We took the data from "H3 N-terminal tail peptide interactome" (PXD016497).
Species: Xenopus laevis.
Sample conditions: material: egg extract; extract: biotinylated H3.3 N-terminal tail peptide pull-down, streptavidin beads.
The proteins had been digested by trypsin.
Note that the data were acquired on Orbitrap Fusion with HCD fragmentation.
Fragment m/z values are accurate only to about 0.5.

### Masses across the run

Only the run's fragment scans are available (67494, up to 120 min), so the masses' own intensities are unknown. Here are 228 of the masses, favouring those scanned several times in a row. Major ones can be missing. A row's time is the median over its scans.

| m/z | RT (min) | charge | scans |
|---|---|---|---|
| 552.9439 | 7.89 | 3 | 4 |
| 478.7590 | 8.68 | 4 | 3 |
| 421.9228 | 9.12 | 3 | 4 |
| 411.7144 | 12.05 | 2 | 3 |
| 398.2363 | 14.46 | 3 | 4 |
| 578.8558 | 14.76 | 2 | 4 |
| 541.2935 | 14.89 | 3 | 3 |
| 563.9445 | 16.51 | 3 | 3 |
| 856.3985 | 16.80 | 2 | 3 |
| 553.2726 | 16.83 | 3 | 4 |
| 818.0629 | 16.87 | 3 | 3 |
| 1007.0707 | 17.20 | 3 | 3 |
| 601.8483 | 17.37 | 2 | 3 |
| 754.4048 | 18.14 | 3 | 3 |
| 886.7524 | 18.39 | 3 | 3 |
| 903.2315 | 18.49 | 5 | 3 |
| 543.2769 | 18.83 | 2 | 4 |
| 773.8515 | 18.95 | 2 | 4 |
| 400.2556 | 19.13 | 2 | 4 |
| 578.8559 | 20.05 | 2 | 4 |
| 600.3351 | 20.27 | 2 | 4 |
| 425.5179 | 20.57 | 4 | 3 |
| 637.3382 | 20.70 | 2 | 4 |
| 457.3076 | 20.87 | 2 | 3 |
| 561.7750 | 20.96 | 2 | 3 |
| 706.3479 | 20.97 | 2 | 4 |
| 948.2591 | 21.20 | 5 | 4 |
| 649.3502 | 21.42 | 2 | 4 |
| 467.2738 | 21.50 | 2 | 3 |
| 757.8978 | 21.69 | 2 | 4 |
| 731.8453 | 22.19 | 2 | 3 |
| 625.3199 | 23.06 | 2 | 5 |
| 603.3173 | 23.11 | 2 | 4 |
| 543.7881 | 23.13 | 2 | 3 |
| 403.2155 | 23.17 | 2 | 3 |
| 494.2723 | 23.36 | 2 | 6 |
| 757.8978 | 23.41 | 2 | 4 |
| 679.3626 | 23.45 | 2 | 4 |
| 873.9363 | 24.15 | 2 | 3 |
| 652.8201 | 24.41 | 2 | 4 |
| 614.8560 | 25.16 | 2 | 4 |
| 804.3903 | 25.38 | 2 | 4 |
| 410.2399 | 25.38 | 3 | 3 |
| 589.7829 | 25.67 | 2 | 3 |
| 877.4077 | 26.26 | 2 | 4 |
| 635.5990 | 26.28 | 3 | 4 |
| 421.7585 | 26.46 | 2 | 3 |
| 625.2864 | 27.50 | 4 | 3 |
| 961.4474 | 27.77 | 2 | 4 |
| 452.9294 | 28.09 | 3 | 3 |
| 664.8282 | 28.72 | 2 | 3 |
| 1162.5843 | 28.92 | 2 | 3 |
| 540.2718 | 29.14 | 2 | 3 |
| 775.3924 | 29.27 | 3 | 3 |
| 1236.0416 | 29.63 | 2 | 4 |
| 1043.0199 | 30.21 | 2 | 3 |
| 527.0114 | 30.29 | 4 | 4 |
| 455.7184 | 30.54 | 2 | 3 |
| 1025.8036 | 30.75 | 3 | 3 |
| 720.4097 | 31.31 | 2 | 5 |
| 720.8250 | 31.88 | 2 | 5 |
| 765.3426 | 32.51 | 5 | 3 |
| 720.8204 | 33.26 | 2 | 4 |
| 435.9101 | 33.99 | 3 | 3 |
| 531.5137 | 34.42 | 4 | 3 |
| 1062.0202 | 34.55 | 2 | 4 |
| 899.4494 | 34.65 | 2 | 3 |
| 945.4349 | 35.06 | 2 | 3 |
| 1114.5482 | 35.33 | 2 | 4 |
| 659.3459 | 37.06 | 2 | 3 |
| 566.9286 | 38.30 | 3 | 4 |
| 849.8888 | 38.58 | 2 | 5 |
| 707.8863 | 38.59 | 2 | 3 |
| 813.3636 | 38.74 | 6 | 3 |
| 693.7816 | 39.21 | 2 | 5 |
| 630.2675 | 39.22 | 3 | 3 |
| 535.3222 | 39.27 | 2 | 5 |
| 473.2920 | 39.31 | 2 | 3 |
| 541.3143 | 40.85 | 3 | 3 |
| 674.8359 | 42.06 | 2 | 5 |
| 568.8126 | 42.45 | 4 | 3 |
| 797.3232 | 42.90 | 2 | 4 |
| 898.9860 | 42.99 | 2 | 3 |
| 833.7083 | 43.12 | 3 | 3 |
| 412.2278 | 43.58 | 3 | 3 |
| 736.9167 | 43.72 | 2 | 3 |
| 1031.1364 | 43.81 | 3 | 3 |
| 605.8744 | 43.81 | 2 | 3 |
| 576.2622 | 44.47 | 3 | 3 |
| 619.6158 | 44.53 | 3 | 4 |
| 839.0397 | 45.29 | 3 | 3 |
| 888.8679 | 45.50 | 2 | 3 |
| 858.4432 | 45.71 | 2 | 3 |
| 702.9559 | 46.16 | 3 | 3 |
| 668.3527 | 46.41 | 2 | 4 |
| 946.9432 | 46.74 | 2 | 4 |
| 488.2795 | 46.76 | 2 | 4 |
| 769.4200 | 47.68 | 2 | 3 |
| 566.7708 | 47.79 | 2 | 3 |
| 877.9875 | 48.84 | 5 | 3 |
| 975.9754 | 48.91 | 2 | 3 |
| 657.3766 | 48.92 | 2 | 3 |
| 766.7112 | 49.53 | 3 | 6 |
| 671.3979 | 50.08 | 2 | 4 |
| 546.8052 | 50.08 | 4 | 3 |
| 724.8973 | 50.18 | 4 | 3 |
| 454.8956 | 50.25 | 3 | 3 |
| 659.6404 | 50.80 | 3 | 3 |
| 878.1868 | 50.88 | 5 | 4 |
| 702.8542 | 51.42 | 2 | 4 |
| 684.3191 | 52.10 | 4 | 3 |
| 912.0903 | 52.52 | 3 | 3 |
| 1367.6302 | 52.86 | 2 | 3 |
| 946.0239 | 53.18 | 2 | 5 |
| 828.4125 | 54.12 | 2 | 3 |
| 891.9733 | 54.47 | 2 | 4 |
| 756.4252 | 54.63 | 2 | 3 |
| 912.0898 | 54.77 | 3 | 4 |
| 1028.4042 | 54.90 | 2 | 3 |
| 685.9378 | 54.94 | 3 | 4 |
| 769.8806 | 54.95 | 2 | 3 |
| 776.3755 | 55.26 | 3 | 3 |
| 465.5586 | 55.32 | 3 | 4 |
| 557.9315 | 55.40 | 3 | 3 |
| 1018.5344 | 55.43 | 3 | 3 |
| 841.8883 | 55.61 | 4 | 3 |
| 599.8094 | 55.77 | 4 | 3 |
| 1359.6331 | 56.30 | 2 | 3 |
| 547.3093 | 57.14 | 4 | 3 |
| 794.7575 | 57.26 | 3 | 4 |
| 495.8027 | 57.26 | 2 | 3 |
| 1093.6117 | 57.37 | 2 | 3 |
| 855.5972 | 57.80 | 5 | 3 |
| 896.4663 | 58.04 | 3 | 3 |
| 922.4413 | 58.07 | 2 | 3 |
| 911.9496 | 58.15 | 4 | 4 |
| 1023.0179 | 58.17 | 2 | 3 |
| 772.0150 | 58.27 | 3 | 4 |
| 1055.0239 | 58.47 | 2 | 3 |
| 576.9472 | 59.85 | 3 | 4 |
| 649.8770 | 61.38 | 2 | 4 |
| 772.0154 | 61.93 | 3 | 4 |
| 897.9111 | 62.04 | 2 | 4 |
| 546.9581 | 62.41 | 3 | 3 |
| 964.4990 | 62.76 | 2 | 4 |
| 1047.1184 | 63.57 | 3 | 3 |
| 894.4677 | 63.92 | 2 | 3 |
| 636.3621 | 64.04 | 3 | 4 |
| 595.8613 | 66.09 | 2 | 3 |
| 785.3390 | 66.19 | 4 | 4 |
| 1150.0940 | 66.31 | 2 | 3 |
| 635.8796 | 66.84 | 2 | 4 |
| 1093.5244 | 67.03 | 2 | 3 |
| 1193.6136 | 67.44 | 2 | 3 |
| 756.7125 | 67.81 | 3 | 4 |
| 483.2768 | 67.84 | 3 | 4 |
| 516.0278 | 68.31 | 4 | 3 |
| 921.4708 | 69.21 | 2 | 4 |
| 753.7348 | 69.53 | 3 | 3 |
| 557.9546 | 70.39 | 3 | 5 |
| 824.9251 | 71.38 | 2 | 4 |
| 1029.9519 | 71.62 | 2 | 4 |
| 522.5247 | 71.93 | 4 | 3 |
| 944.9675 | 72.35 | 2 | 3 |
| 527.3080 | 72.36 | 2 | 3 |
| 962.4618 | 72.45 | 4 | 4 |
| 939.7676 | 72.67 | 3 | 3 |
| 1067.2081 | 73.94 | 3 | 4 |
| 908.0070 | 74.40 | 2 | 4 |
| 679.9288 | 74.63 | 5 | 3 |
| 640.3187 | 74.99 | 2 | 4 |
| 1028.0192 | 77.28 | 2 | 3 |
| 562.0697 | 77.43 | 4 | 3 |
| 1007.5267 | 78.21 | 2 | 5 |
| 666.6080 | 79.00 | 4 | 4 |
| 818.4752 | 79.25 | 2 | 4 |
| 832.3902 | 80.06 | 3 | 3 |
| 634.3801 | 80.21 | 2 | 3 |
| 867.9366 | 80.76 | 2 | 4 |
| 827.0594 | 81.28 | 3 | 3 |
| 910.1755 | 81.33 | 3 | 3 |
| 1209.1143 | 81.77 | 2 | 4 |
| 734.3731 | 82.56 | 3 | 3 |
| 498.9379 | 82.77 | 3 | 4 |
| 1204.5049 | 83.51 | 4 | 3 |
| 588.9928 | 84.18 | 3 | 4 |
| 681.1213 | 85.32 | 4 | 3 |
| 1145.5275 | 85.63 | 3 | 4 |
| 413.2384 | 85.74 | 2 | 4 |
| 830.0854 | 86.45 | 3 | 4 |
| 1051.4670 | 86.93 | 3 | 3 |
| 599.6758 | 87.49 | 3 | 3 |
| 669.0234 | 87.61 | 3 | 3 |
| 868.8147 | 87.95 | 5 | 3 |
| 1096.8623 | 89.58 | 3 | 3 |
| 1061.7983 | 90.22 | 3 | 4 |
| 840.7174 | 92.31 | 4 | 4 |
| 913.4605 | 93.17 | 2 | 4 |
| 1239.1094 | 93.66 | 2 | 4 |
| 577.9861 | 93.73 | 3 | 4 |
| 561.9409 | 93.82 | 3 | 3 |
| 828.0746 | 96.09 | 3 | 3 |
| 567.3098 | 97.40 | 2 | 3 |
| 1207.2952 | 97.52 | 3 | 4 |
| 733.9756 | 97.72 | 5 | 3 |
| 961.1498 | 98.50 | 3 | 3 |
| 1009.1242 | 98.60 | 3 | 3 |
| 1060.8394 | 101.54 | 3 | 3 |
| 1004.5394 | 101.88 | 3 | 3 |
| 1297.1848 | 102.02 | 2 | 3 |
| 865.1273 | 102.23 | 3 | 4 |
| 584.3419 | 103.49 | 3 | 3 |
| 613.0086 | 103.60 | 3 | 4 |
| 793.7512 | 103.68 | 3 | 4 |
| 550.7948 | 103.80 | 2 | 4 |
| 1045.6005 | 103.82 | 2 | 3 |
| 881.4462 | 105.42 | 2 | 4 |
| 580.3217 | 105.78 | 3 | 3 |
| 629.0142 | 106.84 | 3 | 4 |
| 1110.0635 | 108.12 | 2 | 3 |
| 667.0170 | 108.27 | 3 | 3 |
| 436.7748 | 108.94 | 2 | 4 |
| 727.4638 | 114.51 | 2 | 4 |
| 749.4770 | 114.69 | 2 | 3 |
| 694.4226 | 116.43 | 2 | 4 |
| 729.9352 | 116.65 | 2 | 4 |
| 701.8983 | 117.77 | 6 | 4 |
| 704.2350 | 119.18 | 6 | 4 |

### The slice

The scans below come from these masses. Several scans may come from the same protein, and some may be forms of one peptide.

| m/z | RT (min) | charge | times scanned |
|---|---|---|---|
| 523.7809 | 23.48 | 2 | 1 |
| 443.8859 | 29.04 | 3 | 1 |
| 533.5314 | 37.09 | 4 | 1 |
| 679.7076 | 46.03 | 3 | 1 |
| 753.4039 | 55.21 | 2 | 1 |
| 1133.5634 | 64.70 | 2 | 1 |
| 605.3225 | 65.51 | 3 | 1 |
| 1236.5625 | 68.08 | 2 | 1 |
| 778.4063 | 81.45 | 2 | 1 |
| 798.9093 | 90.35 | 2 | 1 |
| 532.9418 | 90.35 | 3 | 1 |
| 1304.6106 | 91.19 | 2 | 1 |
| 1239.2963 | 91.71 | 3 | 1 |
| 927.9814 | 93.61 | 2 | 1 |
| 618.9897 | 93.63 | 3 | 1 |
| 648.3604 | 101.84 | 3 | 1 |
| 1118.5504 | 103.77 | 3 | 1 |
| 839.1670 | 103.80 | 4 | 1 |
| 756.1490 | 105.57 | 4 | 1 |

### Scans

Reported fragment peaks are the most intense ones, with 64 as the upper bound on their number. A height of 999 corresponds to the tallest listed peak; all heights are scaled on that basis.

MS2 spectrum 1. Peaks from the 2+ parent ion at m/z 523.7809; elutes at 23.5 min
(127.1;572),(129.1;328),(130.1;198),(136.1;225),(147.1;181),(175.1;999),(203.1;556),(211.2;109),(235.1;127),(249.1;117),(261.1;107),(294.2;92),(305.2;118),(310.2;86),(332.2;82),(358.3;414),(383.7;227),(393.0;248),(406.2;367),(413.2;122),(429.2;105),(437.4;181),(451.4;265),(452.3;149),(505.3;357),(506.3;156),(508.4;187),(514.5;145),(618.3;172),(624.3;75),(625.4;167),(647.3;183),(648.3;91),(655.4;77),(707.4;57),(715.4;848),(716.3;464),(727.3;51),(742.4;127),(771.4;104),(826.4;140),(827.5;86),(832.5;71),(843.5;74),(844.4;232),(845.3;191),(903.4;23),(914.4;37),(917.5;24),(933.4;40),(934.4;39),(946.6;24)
Interpreted peaks:
175.1: a2
715.4: y7
203.1: b2
716.3: y7+i
358.3: y7^2
406.2: y4
505.3: y5
129.1: y1-18
844.4: y8
147.1: y1
618.3: y6
506.3: y5+i
826.4: y8-18
742.4: b7
305.2: y3
429.2: b4
332.2: b3
624.3: b6-17
Ranked matches:
* AMEPIVTSAK: 99%
From: Talin-1 (XELAEV_18004235mg, A0A974GZT7)

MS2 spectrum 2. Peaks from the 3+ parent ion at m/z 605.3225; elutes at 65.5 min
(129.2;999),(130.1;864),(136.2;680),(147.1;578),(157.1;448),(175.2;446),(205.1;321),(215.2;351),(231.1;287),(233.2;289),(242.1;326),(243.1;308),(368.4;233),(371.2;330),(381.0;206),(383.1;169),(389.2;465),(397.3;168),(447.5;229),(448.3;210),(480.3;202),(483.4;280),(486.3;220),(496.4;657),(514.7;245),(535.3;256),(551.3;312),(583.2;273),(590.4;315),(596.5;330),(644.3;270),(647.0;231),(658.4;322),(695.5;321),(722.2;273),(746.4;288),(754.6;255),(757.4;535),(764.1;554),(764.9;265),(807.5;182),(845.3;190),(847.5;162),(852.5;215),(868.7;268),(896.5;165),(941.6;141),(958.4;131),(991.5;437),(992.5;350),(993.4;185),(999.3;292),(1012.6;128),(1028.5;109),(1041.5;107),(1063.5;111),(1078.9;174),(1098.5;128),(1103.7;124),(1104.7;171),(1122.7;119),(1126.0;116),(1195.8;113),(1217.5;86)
Interpreted peaks:
129.2: y1-18
496.4: y9^2
147.1: y1
764.1: y14^2
757.4: y7
389.2: y3 or b4
175.2: b2
991.5: y9
992.5: y9+i
371.2: b4-18 or y3-18
242.1: y2-18
658.4: y6
486.3: y4
Ranked matches:
* SSITMVGFPHVTAPELK: 99%
From: Serine/threonine-protein kinase 31 isoform X1 (stk31.L, A0A8J1KX74)

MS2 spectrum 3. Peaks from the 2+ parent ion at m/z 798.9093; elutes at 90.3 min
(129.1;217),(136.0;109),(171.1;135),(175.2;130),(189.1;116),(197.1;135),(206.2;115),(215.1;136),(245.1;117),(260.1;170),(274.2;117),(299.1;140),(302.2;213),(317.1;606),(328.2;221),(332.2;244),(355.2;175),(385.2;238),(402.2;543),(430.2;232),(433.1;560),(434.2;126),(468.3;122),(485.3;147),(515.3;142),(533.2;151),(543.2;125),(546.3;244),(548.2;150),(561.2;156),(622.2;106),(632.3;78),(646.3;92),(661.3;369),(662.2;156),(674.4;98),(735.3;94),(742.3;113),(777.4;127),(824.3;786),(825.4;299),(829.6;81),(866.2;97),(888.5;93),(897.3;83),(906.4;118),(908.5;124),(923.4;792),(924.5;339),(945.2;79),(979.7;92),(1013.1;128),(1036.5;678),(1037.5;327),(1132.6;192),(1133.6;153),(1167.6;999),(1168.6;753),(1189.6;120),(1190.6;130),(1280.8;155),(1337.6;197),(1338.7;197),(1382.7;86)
Interpreted peaks:
1167.6: y10
923.4: y8
824.3: y7
1168.6: y10+i
1036.5: y9
317.1: b4
433.1: y4
402.2: a5
661.3: y6
924.5: y8+i
1037.5: y9+i
825.4: y7+i
546.3: y5
332.2: y3
430.2: b5
129.1: b2 or y1-18
1337.6: y12
1338.7: y12+i
260.1: b3
561.2: b6
662.2: y6+i
533.2: a6
299.1: b4-18
434.2: y4+i
543.2: b6-18
908.5: a9
906.4: y8-17
136.0: Y immonium
674.4: b7
646.3: a7
Ranked matches:
* GAMGIMLVYDITNAK: 99%
From: small monomeric GTPase (rab10.L, Q6PAW9)

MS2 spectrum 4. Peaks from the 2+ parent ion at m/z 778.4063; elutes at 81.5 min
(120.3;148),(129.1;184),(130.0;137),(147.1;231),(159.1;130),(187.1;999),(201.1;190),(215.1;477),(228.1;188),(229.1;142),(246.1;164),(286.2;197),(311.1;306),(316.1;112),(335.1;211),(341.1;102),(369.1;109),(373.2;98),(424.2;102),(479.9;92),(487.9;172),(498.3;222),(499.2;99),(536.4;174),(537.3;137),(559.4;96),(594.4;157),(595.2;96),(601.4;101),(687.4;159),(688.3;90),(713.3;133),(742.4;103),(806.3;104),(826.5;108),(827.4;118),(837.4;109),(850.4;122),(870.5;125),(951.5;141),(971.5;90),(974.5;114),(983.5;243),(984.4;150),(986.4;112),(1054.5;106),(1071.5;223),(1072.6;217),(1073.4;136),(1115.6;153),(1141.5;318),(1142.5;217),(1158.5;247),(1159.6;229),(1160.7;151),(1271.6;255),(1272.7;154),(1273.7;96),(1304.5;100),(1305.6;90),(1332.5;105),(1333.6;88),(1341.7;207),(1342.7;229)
Interpreted peaks:
187.1: a2
215.1: b2
1141.5: y10
983.5: y8
147.1: y1
498.3: y4
1142.5: y10+i
335.1: y3
1341.7: y12
286.2: b3
129.1: y1-18
984.4: y8+i
870.5: y7
1054.5: y9
742.4: y6
499.2: y4+i
Ranked matches:
* TLAESALQMLYTSK: 98%
From: Talin-1 (XELAEV_18004235mg, A0A974GZT7)

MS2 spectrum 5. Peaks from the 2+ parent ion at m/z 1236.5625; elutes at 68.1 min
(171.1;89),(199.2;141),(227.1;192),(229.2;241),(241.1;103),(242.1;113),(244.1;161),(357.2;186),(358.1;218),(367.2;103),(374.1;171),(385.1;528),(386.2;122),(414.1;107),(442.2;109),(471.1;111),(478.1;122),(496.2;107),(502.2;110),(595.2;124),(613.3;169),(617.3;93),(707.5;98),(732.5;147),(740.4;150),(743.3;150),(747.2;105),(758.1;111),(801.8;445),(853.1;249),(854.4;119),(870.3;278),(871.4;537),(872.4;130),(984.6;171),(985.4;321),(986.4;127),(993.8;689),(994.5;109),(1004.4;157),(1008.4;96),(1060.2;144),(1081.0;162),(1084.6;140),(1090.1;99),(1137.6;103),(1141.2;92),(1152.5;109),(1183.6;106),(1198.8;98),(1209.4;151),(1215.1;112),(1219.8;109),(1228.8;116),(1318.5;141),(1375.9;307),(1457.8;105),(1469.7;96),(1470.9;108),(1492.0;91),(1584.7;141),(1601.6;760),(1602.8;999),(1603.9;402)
Interpreted peaks:
1602.8: b15
1601.6: y14
993.8: y18^2
871.4: b8
801.8: y14^2
1603.9: b15+i
985.4: y8
1375.9: y12
870.3: y7
229.2: b2
358.1: b3
1318.5: y11
1584.7: b15-18 or y14-17
1084.6: y9
872.4: b8+i
986.4: y8+i
478.1: y4
1470.9: b14-18+i
707.5: y6
1469.7: b14-18
Ranked matches:
* LDEEPTGEPEGSFVDYQTTMVK: 99%
From: Talin-1 (XELAEV_18004235mg, A0A974GZT7)

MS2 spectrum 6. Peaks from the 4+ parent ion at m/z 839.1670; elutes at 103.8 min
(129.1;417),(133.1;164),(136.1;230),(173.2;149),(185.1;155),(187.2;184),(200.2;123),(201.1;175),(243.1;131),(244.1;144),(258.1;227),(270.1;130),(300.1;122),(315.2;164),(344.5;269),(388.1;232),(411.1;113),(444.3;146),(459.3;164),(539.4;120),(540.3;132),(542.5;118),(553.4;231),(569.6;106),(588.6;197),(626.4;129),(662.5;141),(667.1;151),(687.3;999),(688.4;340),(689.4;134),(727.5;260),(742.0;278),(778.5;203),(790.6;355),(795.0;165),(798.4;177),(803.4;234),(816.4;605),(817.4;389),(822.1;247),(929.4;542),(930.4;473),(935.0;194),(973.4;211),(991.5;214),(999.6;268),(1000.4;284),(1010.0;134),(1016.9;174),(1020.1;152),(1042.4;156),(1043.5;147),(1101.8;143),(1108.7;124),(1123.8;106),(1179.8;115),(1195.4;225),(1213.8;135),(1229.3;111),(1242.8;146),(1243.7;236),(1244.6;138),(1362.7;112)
Interpreted peaks:
687.3: y7
816.4: y8
929.4: y9
817.4: y8+i
688.4: y7+i
999.6: b18^2
727.5: b13^2
1243.7: y12
388.1: y4
1195.4: y22^2
935.0: b17^2
187.2: b2
798.4: y15-18^2 or y8-18
459.3: y5
1042.4: y10
1244.6: y12+i
300.1: b3
Ranked matches:
* EGISQEALHTQMQTSVQEISNLIEPMAAAAR: 90%
From: Talin-1 (XELAEV_18004235mg, A0A974GZT7)

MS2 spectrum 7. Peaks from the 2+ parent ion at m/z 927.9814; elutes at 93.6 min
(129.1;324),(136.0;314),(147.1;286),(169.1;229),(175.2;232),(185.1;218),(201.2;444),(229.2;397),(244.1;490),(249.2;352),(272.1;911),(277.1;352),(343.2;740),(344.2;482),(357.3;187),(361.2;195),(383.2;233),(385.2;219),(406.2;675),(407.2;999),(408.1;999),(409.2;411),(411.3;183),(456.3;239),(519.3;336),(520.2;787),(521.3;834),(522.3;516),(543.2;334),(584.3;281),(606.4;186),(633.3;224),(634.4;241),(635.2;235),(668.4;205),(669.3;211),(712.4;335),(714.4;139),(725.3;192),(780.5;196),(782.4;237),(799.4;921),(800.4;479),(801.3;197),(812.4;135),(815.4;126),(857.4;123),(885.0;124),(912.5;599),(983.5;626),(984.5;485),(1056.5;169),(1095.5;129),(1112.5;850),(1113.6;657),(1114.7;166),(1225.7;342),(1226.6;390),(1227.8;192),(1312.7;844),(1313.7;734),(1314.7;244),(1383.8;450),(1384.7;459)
Interpreted peaks:
799.4: y7
272.1: y2
1112.5: y10
1312.7: y12
343.2: y3
1313.7: y12+i
1113.6: y10+i
983.5: y9
912.5: y8
984.5: y9+i
800.4: y7+i
1384.7: y13+i
1383.8: y13
201.2: a2
229.2: b2
1225.7: y11
712.4: y6
543.2: b5
584.3: y5
456.3: y4
782.4: y7-17
175.2: y1
725.3: b7-18
1056.5: b10
1095.5: y10-17
Ranked matches:
* DLDQASLEAISQQLAPR: 99%
From: Talin-1 (XELAEV_18004235mg, A0A974GZT7)

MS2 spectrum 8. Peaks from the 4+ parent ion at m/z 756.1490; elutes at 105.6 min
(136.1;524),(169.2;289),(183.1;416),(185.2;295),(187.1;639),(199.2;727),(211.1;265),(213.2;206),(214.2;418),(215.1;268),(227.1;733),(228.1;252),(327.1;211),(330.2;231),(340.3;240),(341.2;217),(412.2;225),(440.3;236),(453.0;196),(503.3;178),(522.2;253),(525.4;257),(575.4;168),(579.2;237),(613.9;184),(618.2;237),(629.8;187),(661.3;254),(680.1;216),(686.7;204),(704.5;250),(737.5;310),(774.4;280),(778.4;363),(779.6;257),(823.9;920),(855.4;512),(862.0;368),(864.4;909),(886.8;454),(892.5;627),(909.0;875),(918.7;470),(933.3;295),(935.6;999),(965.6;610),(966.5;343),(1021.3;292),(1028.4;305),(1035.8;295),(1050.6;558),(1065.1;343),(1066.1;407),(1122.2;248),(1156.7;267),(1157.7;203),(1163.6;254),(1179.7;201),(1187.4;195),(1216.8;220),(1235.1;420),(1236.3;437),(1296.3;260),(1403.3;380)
Interpreted peaks:
823.9: y21^3 or b15-18^2
909.0: y15^2
227.1: b2
199.2: a2
965.6: y16^2
855.4: y7
1235.1: y21^2
1065.1: y18^2
525.4: a5
1122.2: y19^2
440.3: b4
680.1: y11^2
686.7: y17^3
Ranked matches:
* LLVNLPENAQIDDDLFDKIHDAMLIR: 90%
From: Condensin complex subunit 3 (ncapg, Q9YHB5)

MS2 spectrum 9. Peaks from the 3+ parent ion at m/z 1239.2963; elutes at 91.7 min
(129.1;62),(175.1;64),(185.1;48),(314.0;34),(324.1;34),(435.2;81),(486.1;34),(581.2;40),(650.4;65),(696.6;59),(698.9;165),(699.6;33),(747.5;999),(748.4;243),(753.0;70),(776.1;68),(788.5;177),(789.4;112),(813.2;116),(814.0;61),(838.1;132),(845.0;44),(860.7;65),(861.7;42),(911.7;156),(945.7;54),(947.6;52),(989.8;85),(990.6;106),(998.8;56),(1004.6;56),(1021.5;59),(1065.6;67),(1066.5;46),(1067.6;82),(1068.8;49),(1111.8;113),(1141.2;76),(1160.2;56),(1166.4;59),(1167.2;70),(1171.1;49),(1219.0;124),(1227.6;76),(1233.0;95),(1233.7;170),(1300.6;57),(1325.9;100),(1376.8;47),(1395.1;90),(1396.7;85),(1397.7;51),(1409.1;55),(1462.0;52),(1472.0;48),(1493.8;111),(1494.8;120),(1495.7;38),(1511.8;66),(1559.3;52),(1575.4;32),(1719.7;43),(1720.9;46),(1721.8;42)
Interpreted peaks:
747.5: y13^2
788.5: b14^2
698.9: y12^2 or b19^3
911.7: b16^2
838.1: b15^2
1111.8: b20^2
1493.8: y13
1325.9: b24^2
1233.0: p-18^3
1396.7: y12
989.8: b18-18^2
435.2: y3
753.0: b13^2
1065.6: y9
650.4: y11^2
175.1: y1
696.6: b12^2
998.8: b18^2
1160.2: b21^2
1397.7: y12+i
185.1: b2
1066.5: y9+i
1720.9: y15+i
1719.7: y15
486.1: b5
314.0: b3
Ranked matches:
* ALEATIEHIRQELAVFSSPEPPPHTSTPEDFIR with an M+1 precursor: 70%
From: Talin-1 (XELAEV_18004235mg, A0A974GZT7), if the peptide is right

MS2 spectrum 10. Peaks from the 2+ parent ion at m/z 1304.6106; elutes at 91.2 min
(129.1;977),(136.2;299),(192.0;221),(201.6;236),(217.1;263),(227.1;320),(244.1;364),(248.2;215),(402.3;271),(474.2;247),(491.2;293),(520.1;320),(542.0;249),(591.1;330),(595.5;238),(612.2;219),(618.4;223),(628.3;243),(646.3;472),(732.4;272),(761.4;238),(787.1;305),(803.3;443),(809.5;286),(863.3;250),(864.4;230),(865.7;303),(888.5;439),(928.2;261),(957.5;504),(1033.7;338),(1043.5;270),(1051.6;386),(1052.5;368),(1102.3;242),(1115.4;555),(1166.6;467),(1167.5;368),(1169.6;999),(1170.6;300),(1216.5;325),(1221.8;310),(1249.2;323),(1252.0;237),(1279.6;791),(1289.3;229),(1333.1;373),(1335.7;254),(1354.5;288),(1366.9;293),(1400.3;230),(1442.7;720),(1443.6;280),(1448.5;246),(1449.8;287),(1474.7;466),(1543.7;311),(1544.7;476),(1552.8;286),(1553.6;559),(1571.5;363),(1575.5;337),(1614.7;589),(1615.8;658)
Interpreted peaks:
1279.6: y11
1442.7: y12
1615.8: y14+i
1614.7: y14
1166.6: y10
888.5: y8
1051.6: y9
1167.5: y10+i
227.1: b2-18
1543.7: y13
136.2: Y immonium
1443.6: y12+i
402.3: y3
217.1: a2
863.3: b7-17
474.2: b4
Ranked matches:
* MLNDDQYLATYIDYGNSEVLNR with an M+1 precursor: 90%
From: Serine/threonine-protein kinase 31 isoform X1 (stk31.L, A0A8J1KX74)

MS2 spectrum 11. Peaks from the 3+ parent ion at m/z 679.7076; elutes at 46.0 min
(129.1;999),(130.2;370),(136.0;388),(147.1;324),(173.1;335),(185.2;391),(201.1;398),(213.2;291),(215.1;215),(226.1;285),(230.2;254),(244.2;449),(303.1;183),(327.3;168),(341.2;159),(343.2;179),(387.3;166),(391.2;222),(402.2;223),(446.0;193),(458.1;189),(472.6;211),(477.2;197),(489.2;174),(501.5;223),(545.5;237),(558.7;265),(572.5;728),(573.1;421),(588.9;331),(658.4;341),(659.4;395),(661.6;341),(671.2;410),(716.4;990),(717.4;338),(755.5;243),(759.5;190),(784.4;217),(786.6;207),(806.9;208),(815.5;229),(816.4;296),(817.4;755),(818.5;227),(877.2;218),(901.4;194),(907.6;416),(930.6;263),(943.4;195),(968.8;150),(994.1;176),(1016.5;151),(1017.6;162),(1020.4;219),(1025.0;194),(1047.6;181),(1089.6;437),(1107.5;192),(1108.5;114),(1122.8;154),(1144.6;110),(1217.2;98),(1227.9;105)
Interpreted peaks:
716.4: y7
817.4: y8
1089.6: b11-18
907.6: b9
659.4: y6
185.2: a2
661.6: b13^2
717.4: y7+i
213.2: b2
930.6: y9
545.5: b11-18^2
501.5: y4
402.2: y3
1020.4: b10
1107.5: b11
303.1: y2
1017.6: y10
1108.5: b11+i
Ranked matches:
* LVANHVASDISLTGGTVVQR: 99%
From: Protein sel-1 homolog 1 (sel1l.L, A0A974H7Z9)

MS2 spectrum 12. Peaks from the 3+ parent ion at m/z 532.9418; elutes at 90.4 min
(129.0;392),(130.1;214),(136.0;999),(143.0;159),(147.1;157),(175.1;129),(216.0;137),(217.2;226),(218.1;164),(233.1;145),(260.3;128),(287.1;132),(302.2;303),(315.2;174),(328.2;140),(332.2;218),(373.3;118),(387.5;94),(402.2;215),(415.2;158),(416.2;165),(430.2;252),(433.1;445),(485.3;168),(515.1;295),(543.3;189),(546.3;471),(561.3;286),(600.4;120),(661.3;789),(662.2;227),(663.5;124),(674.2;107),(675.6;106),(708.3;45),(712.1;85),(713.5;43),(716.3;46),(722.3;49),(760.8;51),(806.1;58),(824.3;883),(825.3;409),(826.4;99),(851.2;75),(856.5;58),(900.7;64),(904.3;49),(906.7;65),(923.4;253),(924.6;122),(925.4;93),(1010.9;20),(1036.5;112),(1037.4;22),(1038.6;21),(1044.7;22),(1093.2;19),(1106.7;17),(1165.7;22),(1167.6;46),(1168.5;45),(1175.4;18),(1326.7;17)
The same neutral mass as scan 3, in a different charge state and at about the same time. Recurring here: scan 3's y3, y4, y5, y6, y7, y8, y9 and y10.
Interpreted peaks:
136.0: Y immonium
824.3: y7
661.3: y6
546.3: y5
433.1: y4
825.3: y7+i
129.0: b2
561.3: b6
923.4: y8
430.2: b5
662.2: y6+i
217.2: y4^2
332.2: y3
402.2: a5
543.3: b6-18
315.2: y3-17
416.2: y4-17
218.1: y2
415.2: y4-18
147.1: y1
924.6: y8+i
1036.5: y9
674.2: b7
387.5: b8^2
1167.6: y10
1037.4: y9+i
Ranked matches:
* GAMGIMLVYDITNAK: 99%
From: small monomeric GTPase (rab10.L, Q6PAW9)

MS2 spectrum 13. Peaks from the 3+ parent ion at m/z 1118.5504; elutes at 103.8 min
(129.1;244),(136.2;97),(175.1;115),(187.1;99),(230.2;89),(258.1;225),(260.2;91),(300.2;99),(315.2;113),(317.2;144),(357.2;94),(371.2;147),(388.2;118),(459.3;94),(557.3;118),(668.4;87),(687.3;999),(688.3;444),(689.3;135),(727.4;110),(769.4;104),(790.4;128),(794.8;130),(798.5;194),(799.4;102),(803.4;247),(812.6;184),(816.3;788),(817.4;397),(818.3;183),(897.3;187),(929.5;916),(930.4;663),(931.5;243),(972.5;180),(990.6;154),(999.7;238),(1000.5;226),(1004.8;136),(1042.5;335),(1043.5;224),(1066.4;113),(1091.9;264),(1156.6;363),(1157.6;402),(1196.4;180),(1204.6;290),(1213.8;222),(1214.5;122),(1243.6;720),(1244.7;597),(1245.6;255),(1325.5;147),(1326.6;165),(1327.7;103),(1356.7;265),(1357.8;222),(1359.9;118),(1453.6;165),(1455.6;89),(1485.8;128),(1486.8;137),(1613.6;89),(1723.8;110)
Same neutral mass as scan 6, in a different charge state and at about the same time. The peaks in common include that scan's b18^2, y4, y5, y7, y8, y9, y10 and y12.
Interpreted peaks:
687.3: y7
929.5: y9
816.3: y8
1243.6: y12
930.4: y9+i
1244.7: y12+i
688.3: y7+i
817.4: y8+i
1156.6: y11
1042.5: y10
1204.6: b22-17^2 or b22-18^2
1356.7: y13
999.7: b18^2
258.1: b5^2
1043.5: y10+i
1357.8: y13+i
798.5: y15-18^2 or y8-18
1453.6: b13
990.6: b18-18^2
371.2: y4-17
317.2: y3
1486.8: y14+i
1485.8: y14
388.2: y4
175.1: y1
1066.4: b10
1723.8: b16-17
727.4: b13^2
187.1: b2
300.2: b3 or y3-17
459.3: y5
230.2: y5^2
Ranked matches:
* EGISQEALHTQMQTSVQEISNLIEPMAAAAR: 99%
From: Talin-1 (XELAEV_18004235mg, A0A974GZT7)

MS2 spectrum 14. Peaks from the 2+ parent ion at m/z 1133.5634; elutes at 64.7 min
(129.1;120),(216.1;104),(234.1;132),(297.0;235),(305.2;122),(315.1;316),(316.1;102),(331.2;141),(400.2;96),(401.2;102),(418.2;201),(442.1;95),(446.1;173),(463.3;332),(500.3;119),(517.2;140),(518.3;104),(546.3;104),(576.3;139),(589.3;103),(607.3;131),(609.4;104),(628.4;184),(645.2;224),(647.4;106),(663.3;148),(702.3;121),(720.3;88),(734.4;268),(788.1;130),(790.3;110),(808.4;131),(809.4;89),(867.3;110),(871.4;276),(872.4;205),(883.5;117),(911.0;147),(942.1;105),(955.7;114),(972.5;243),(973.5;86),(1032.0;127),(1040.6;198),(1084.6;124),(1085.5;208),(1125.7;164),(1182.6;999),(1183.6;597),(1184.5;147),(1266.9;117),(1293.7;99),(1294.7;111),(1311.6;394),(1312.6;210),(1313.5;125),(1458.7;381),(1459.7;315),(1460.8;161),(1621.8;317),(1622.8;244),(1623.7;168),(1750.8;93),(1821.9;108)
Interpreted peaks:
1182.6: y12
1183.6: y12+i
1311.6: y13
1458.7: y14
463.3: y5
1621.8: y15
315.1: b3
1459.7: y14+i
871.4: y9
734.4: y8
1622.8: y15+i
972.5: y10
297.0: b3-18
645.2: b6
1312.6: y13+i
1085.5: y11
418.2: a4
1040.6: y19^2
628.4: b6-17
446.1: b4
663.3: y7
911.0: y17^2
517.2: b5
576.3: y6
234.1: y2
808.4: b7
305.2: y3
129.1: y1-18
500.3: b5-17
1294.7: b11 or y13-17
790.3: b7-18
216.1: y2-18
1293.7: y13-18
973.5: y10+i
Ranked matches:
* VSQMAQYFEPLTHASIGTASK: 99%
From: Talin-1 (XELAEV_18004235mg, A0A974GZT7)

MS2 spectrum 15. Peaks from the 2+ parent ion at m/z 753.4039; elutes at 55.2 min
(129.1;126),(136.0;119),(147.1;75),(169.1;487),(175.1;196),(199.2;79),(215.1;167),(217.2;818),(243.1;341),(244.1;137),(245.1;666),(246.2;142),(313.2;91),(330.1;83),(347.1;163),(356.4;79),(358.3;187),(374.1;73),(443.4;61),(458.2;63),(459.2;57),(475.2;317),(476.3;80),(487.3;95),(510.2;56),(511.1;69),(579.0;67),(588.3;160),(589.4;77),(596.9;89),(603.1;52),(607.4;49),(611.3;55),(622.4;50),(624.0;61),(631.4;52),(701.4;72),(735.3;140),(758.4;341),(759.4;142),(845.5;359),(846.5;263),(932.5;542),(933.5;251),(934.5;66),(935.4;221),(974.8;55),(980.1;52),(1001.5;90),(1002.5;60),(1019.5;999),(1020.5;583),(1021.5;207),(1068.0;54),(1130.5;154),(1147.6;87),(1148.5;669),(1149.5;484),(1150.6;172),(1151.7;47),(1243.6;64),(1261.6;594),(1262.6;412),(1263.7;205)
Interpreted peaks:
1019.5: y10
217.2: a2
1148.5: y11
245.1: b2
1261.6: y12
1020.5: y10+i
932.5: y9
1149.5: y11+i
1262.6: y12+i
845.5: y8
758.4: y7
475.2: y4
933.5: y9+i
175.1: y1
358.3: b3
347.1: y3
588.3: y5
1130.5: y11-18
246.2: y2
759.4: y7+i
487.3: b4
1001.5: y10-18
330.1: a3 or y3-17
476.3: y4+i
589.4: y5+i
701.4: y6
458.2: y4-17
510.2: y10^2
631.4: y12^2
Ranked matches:
* LMLESSSGLIQTAR: 99%
From: Talin-1 (XELAEV_18004235mg, A0A974GZT7)

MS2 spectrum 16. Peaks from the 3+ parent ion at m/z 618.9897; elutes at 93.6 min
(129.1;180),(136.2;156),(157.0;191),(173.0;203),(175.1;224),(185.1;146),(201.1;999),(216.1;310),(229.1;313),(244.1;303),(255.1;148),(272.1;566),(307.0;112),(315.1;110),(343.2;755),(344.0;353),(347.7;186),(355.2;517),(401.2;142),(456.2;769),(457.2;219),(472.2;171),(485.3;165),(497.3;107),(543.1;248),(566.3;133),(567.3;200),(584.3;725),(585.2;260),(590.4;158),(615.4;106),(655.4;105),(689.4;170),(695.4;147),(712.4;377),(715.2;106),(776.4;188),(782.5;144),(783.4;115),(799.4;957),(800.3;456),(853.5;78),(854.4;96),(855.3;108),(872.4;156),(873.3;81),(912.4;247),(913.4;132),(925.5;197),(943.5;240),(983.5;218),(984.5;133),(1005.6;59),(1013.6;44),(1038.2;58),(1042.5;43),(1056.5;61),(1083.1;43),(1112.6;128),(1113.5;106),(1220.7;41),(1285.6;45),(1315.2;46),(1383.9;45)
The same neutral mass as scan 7, at another charge and at about the same time. Recurring here: that scan's y3, y4, y5, y6, y7, y8, y9 and y10.
Interpreted peaks:
201.1: a2
799.4: y7
456.2: y4
343.2: y3
584.3: y5
272.1: y2
800.3: y7+i
712.4: y6
229.1: b2
585.2: y5+i
543.1: b5
912.4: y8
943.5: b9
175.1: y1
457.2: y4+i
983.5: y9
567.3: y5-17
157.0: y1-18
472.2: b4 or b9^2
872.4: b8
255.1: y2-17
984.5: y9+i
566.3: y5-18
913.4: y8+i
1112.6: y10
855.3: b8-17
1113.5: y10+i
873.3: b8+i
1056.5: b10
Ranked matches:
* DLDQASLEAISQQLAPR: 99%
From: Talin-1 (XELAEV_18004235mg, A0A974GZT7)

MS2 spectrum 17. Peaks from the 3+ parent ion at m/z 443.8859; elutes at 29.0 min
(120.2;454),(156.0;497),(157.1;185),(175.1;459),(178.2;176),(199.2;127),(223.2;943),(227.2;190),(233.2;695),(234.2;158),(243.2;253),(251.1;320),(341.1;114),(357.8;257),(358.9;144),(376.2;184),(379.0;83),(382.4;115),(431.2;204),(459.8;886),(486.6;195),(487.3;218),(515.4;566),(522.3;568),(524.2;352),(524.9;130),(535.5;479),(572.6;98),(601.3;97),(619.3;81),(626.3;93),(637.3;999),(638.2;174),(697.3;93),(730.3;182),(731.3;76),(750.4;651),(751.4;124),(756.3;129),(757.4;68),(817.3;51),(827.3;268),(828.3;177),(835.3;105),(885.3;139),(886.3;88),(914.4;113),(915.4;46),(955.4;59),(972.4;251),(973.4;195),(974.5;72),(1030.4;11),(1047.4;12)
Interpreted peaks:
223.2: b4^2
233.2: a2
156.0: y1
535.5: y9^2
120.2: F immonium
243.2: y2 or b2-18
972.4: y8 or b8
486.6: y8^2 or b8^2
885.3: y7
756.3: y6
886.3: y7+i
379.0: y6^2
757.4: y6+i
Ranked matches:
* FLPSELREDSH: 99%
From: Talin-1 (XELAEV_18004235mg, A0A974GZT7)

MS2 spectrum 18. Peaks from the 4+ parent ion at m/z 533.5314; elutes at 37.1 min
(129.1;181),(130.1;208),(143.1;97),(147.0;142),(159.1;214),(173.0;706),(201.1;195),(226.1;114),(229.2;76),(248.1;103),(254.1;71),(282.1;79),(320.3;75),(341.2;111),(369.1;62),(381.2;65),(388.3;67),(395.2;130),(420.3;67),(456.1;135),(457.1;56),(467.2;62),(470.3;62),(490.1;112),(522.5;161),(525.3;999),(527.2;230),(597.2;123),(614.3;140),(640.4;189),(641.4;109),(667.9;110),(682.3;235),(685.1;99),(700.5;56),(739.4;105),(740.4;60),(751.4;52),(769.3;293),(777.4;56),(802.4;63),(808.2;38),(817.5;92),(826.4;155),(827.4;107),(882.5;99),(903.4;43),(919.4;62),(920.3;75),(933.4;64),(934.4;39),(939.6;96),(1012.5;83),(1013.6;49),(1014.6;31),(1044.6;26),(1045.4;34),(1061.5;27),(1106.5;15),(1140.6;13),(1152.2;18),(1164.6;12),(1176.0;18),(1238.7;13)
Interpreted peaks:
173.0: a2
769.3: a8
682.3: b7
527.2: y5
159.1: W immonium
201.1: b2
640.4: y6
826.4: y8
456.1: y4
597.2: y16^3
667.9: y12^2
739.4: y7
1012.5: y9
254.1: b3-18
740.4: y7+i
1140.6: y10
Ranked matches:
* SLAANPKDPPQWSVLAGHSR: 99%
From: Talin-1 (XELAEV_18004235mg, A0A974GZT7)

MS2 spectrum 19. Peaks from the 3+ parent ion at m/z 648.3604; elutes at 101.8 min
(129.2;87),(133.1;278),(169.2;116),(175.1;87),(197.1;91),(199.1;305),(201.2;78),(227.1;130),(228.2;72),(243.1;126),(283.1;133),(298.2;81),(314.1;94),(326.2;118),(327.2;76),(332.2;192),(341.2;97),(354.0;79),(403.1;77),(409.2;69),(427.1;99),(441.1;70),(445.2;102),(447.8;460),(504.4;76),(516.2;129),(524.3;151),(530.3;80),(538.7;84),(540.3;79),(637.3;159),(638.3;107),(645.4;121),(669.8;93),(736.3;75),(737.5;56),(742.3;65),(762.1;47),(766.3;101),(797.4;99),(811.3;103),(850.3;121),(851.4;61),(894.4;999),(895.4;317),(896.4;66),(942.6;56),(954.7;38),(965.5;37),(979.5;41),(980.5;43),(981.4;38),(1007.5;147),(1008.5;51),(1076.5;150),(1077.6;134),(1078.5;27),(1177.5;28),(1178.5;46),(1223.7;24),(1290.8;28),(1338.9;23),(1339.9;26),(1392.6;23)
Interpreted peaks:
199.1: a2
637.3: y4
524.3: y3
1076.5: y8
227.1: b2
850.3: y6
766.3: b7
175.1: y1
736.3: y5
851.4: y6+i
979.5: y7
1177.5: y9
Ranked matches:
* LIPVETLTPENVLYWR: 99%
From: Condensin complex subunit 3 (ncapg, Q9YHB5)

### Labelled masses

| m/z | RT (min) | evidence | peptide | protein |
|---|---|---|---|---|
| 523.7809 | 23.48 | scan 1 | AMEPIVTSAK | Talin-1 (A0A974GZT7) |
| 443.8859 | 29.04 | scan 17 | FLPSELREDSH | Talin-1 (A0A974GZT7) |
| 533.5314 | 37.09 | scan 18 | SLAANPKDPPQWSVLAGHSR | Talin-1 (A0A974GZT7) |
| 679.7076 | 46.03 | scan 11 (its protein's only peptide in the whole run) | LVANHVASDISLTGGTVVQR | sel1l.L (rests on one peptide) |
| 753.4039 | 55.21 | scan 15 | LMLESSSGLIQTAR | Talin-1 (A0A974GZT7) |
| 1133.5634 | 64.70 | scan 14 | VSQMAQYFEPLTHASIGTASK | Talin-1 (A0A974GZT7) |
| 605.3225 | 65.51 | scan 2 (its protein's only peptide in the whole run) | SSITMVGFPHVTAPELK | stk31.L (rests on one peptide) |
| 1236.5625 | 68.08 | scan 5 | LDEEPTGEPEGSFVDYQTTMVK | Talin-1 (A0A974GZT7) |
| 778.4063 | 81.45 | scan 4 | TLAESALQMLYTSK | Talin-1 (A0A974GZT7) |
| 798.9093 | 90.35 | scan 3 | GAMGIMLVYDITNAK | rab10.L |
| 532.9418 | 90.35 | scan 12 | GAMGIMLVYDITNAK | rab10.L |
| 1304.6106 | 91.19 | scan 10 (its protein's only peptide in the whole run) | MLNDDQYLATYIDYGNSEVLNR with an M+1 precursor | stk31.L (rests on one peptide) |
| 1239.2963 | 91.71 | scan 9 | ALEATIEHIRQELAVFSSPEPPPHTSTPEDFIR with an M+1 precursor (uncertain) | Talin-1 (A0A974GZT7), if the peptide is right |
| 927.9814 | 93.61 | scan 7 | DLDQASLEAISQQLAPR | Talin-1 (A0A974GZT7) |
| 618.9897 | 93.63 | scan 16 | DLDQASLEAISQQLAPR | Talin-1 (A0A974GZT7) |
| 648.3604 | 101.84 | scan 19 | LIPVETLTPENVLYWR | ncapg |
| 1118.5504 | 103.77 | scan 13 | EGISQEALHTQMQTSVQEISNLIEPMAAAAR | Talin-1 (A0A974GZT7) |
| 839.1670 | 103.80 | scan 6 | EGISQEALHTQMQTSVQEISNLIEPMAAAAR | Talin-1 (A0A974GZT7) |
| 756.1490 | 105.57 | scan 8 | LLVNLPENAQIDDDLFDKIHDAMLIR | ncapg |

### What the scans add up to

- Scans 1, 4, 5, 6, 7, 13, 14, 15, 16, 17 and 18: 9 peptides of Talin-1 (XELAEV_18004235mg, A0A974GZT7). These scans cover residues 1666-1709, 1745-1792, 1802-1822, 1838-1851, 1909-1930 and 2602-2612 of its 2612 residues. Scan 9 may belong here too.
- Scans 2 and 10: 2 peptides of Serine/threonine-protein kinase 31 isoform X1 (stk31.L, A0A8J1KX74). These scans cover residues 72-93 and 856-872 of its 967 residues.
- Scans 8 and 19: 2 peptides of Condensin complex subunit 3 (ncapg, Q9YHB5). These scans cover residues 126-151 and 326-341 of its 1034 residues.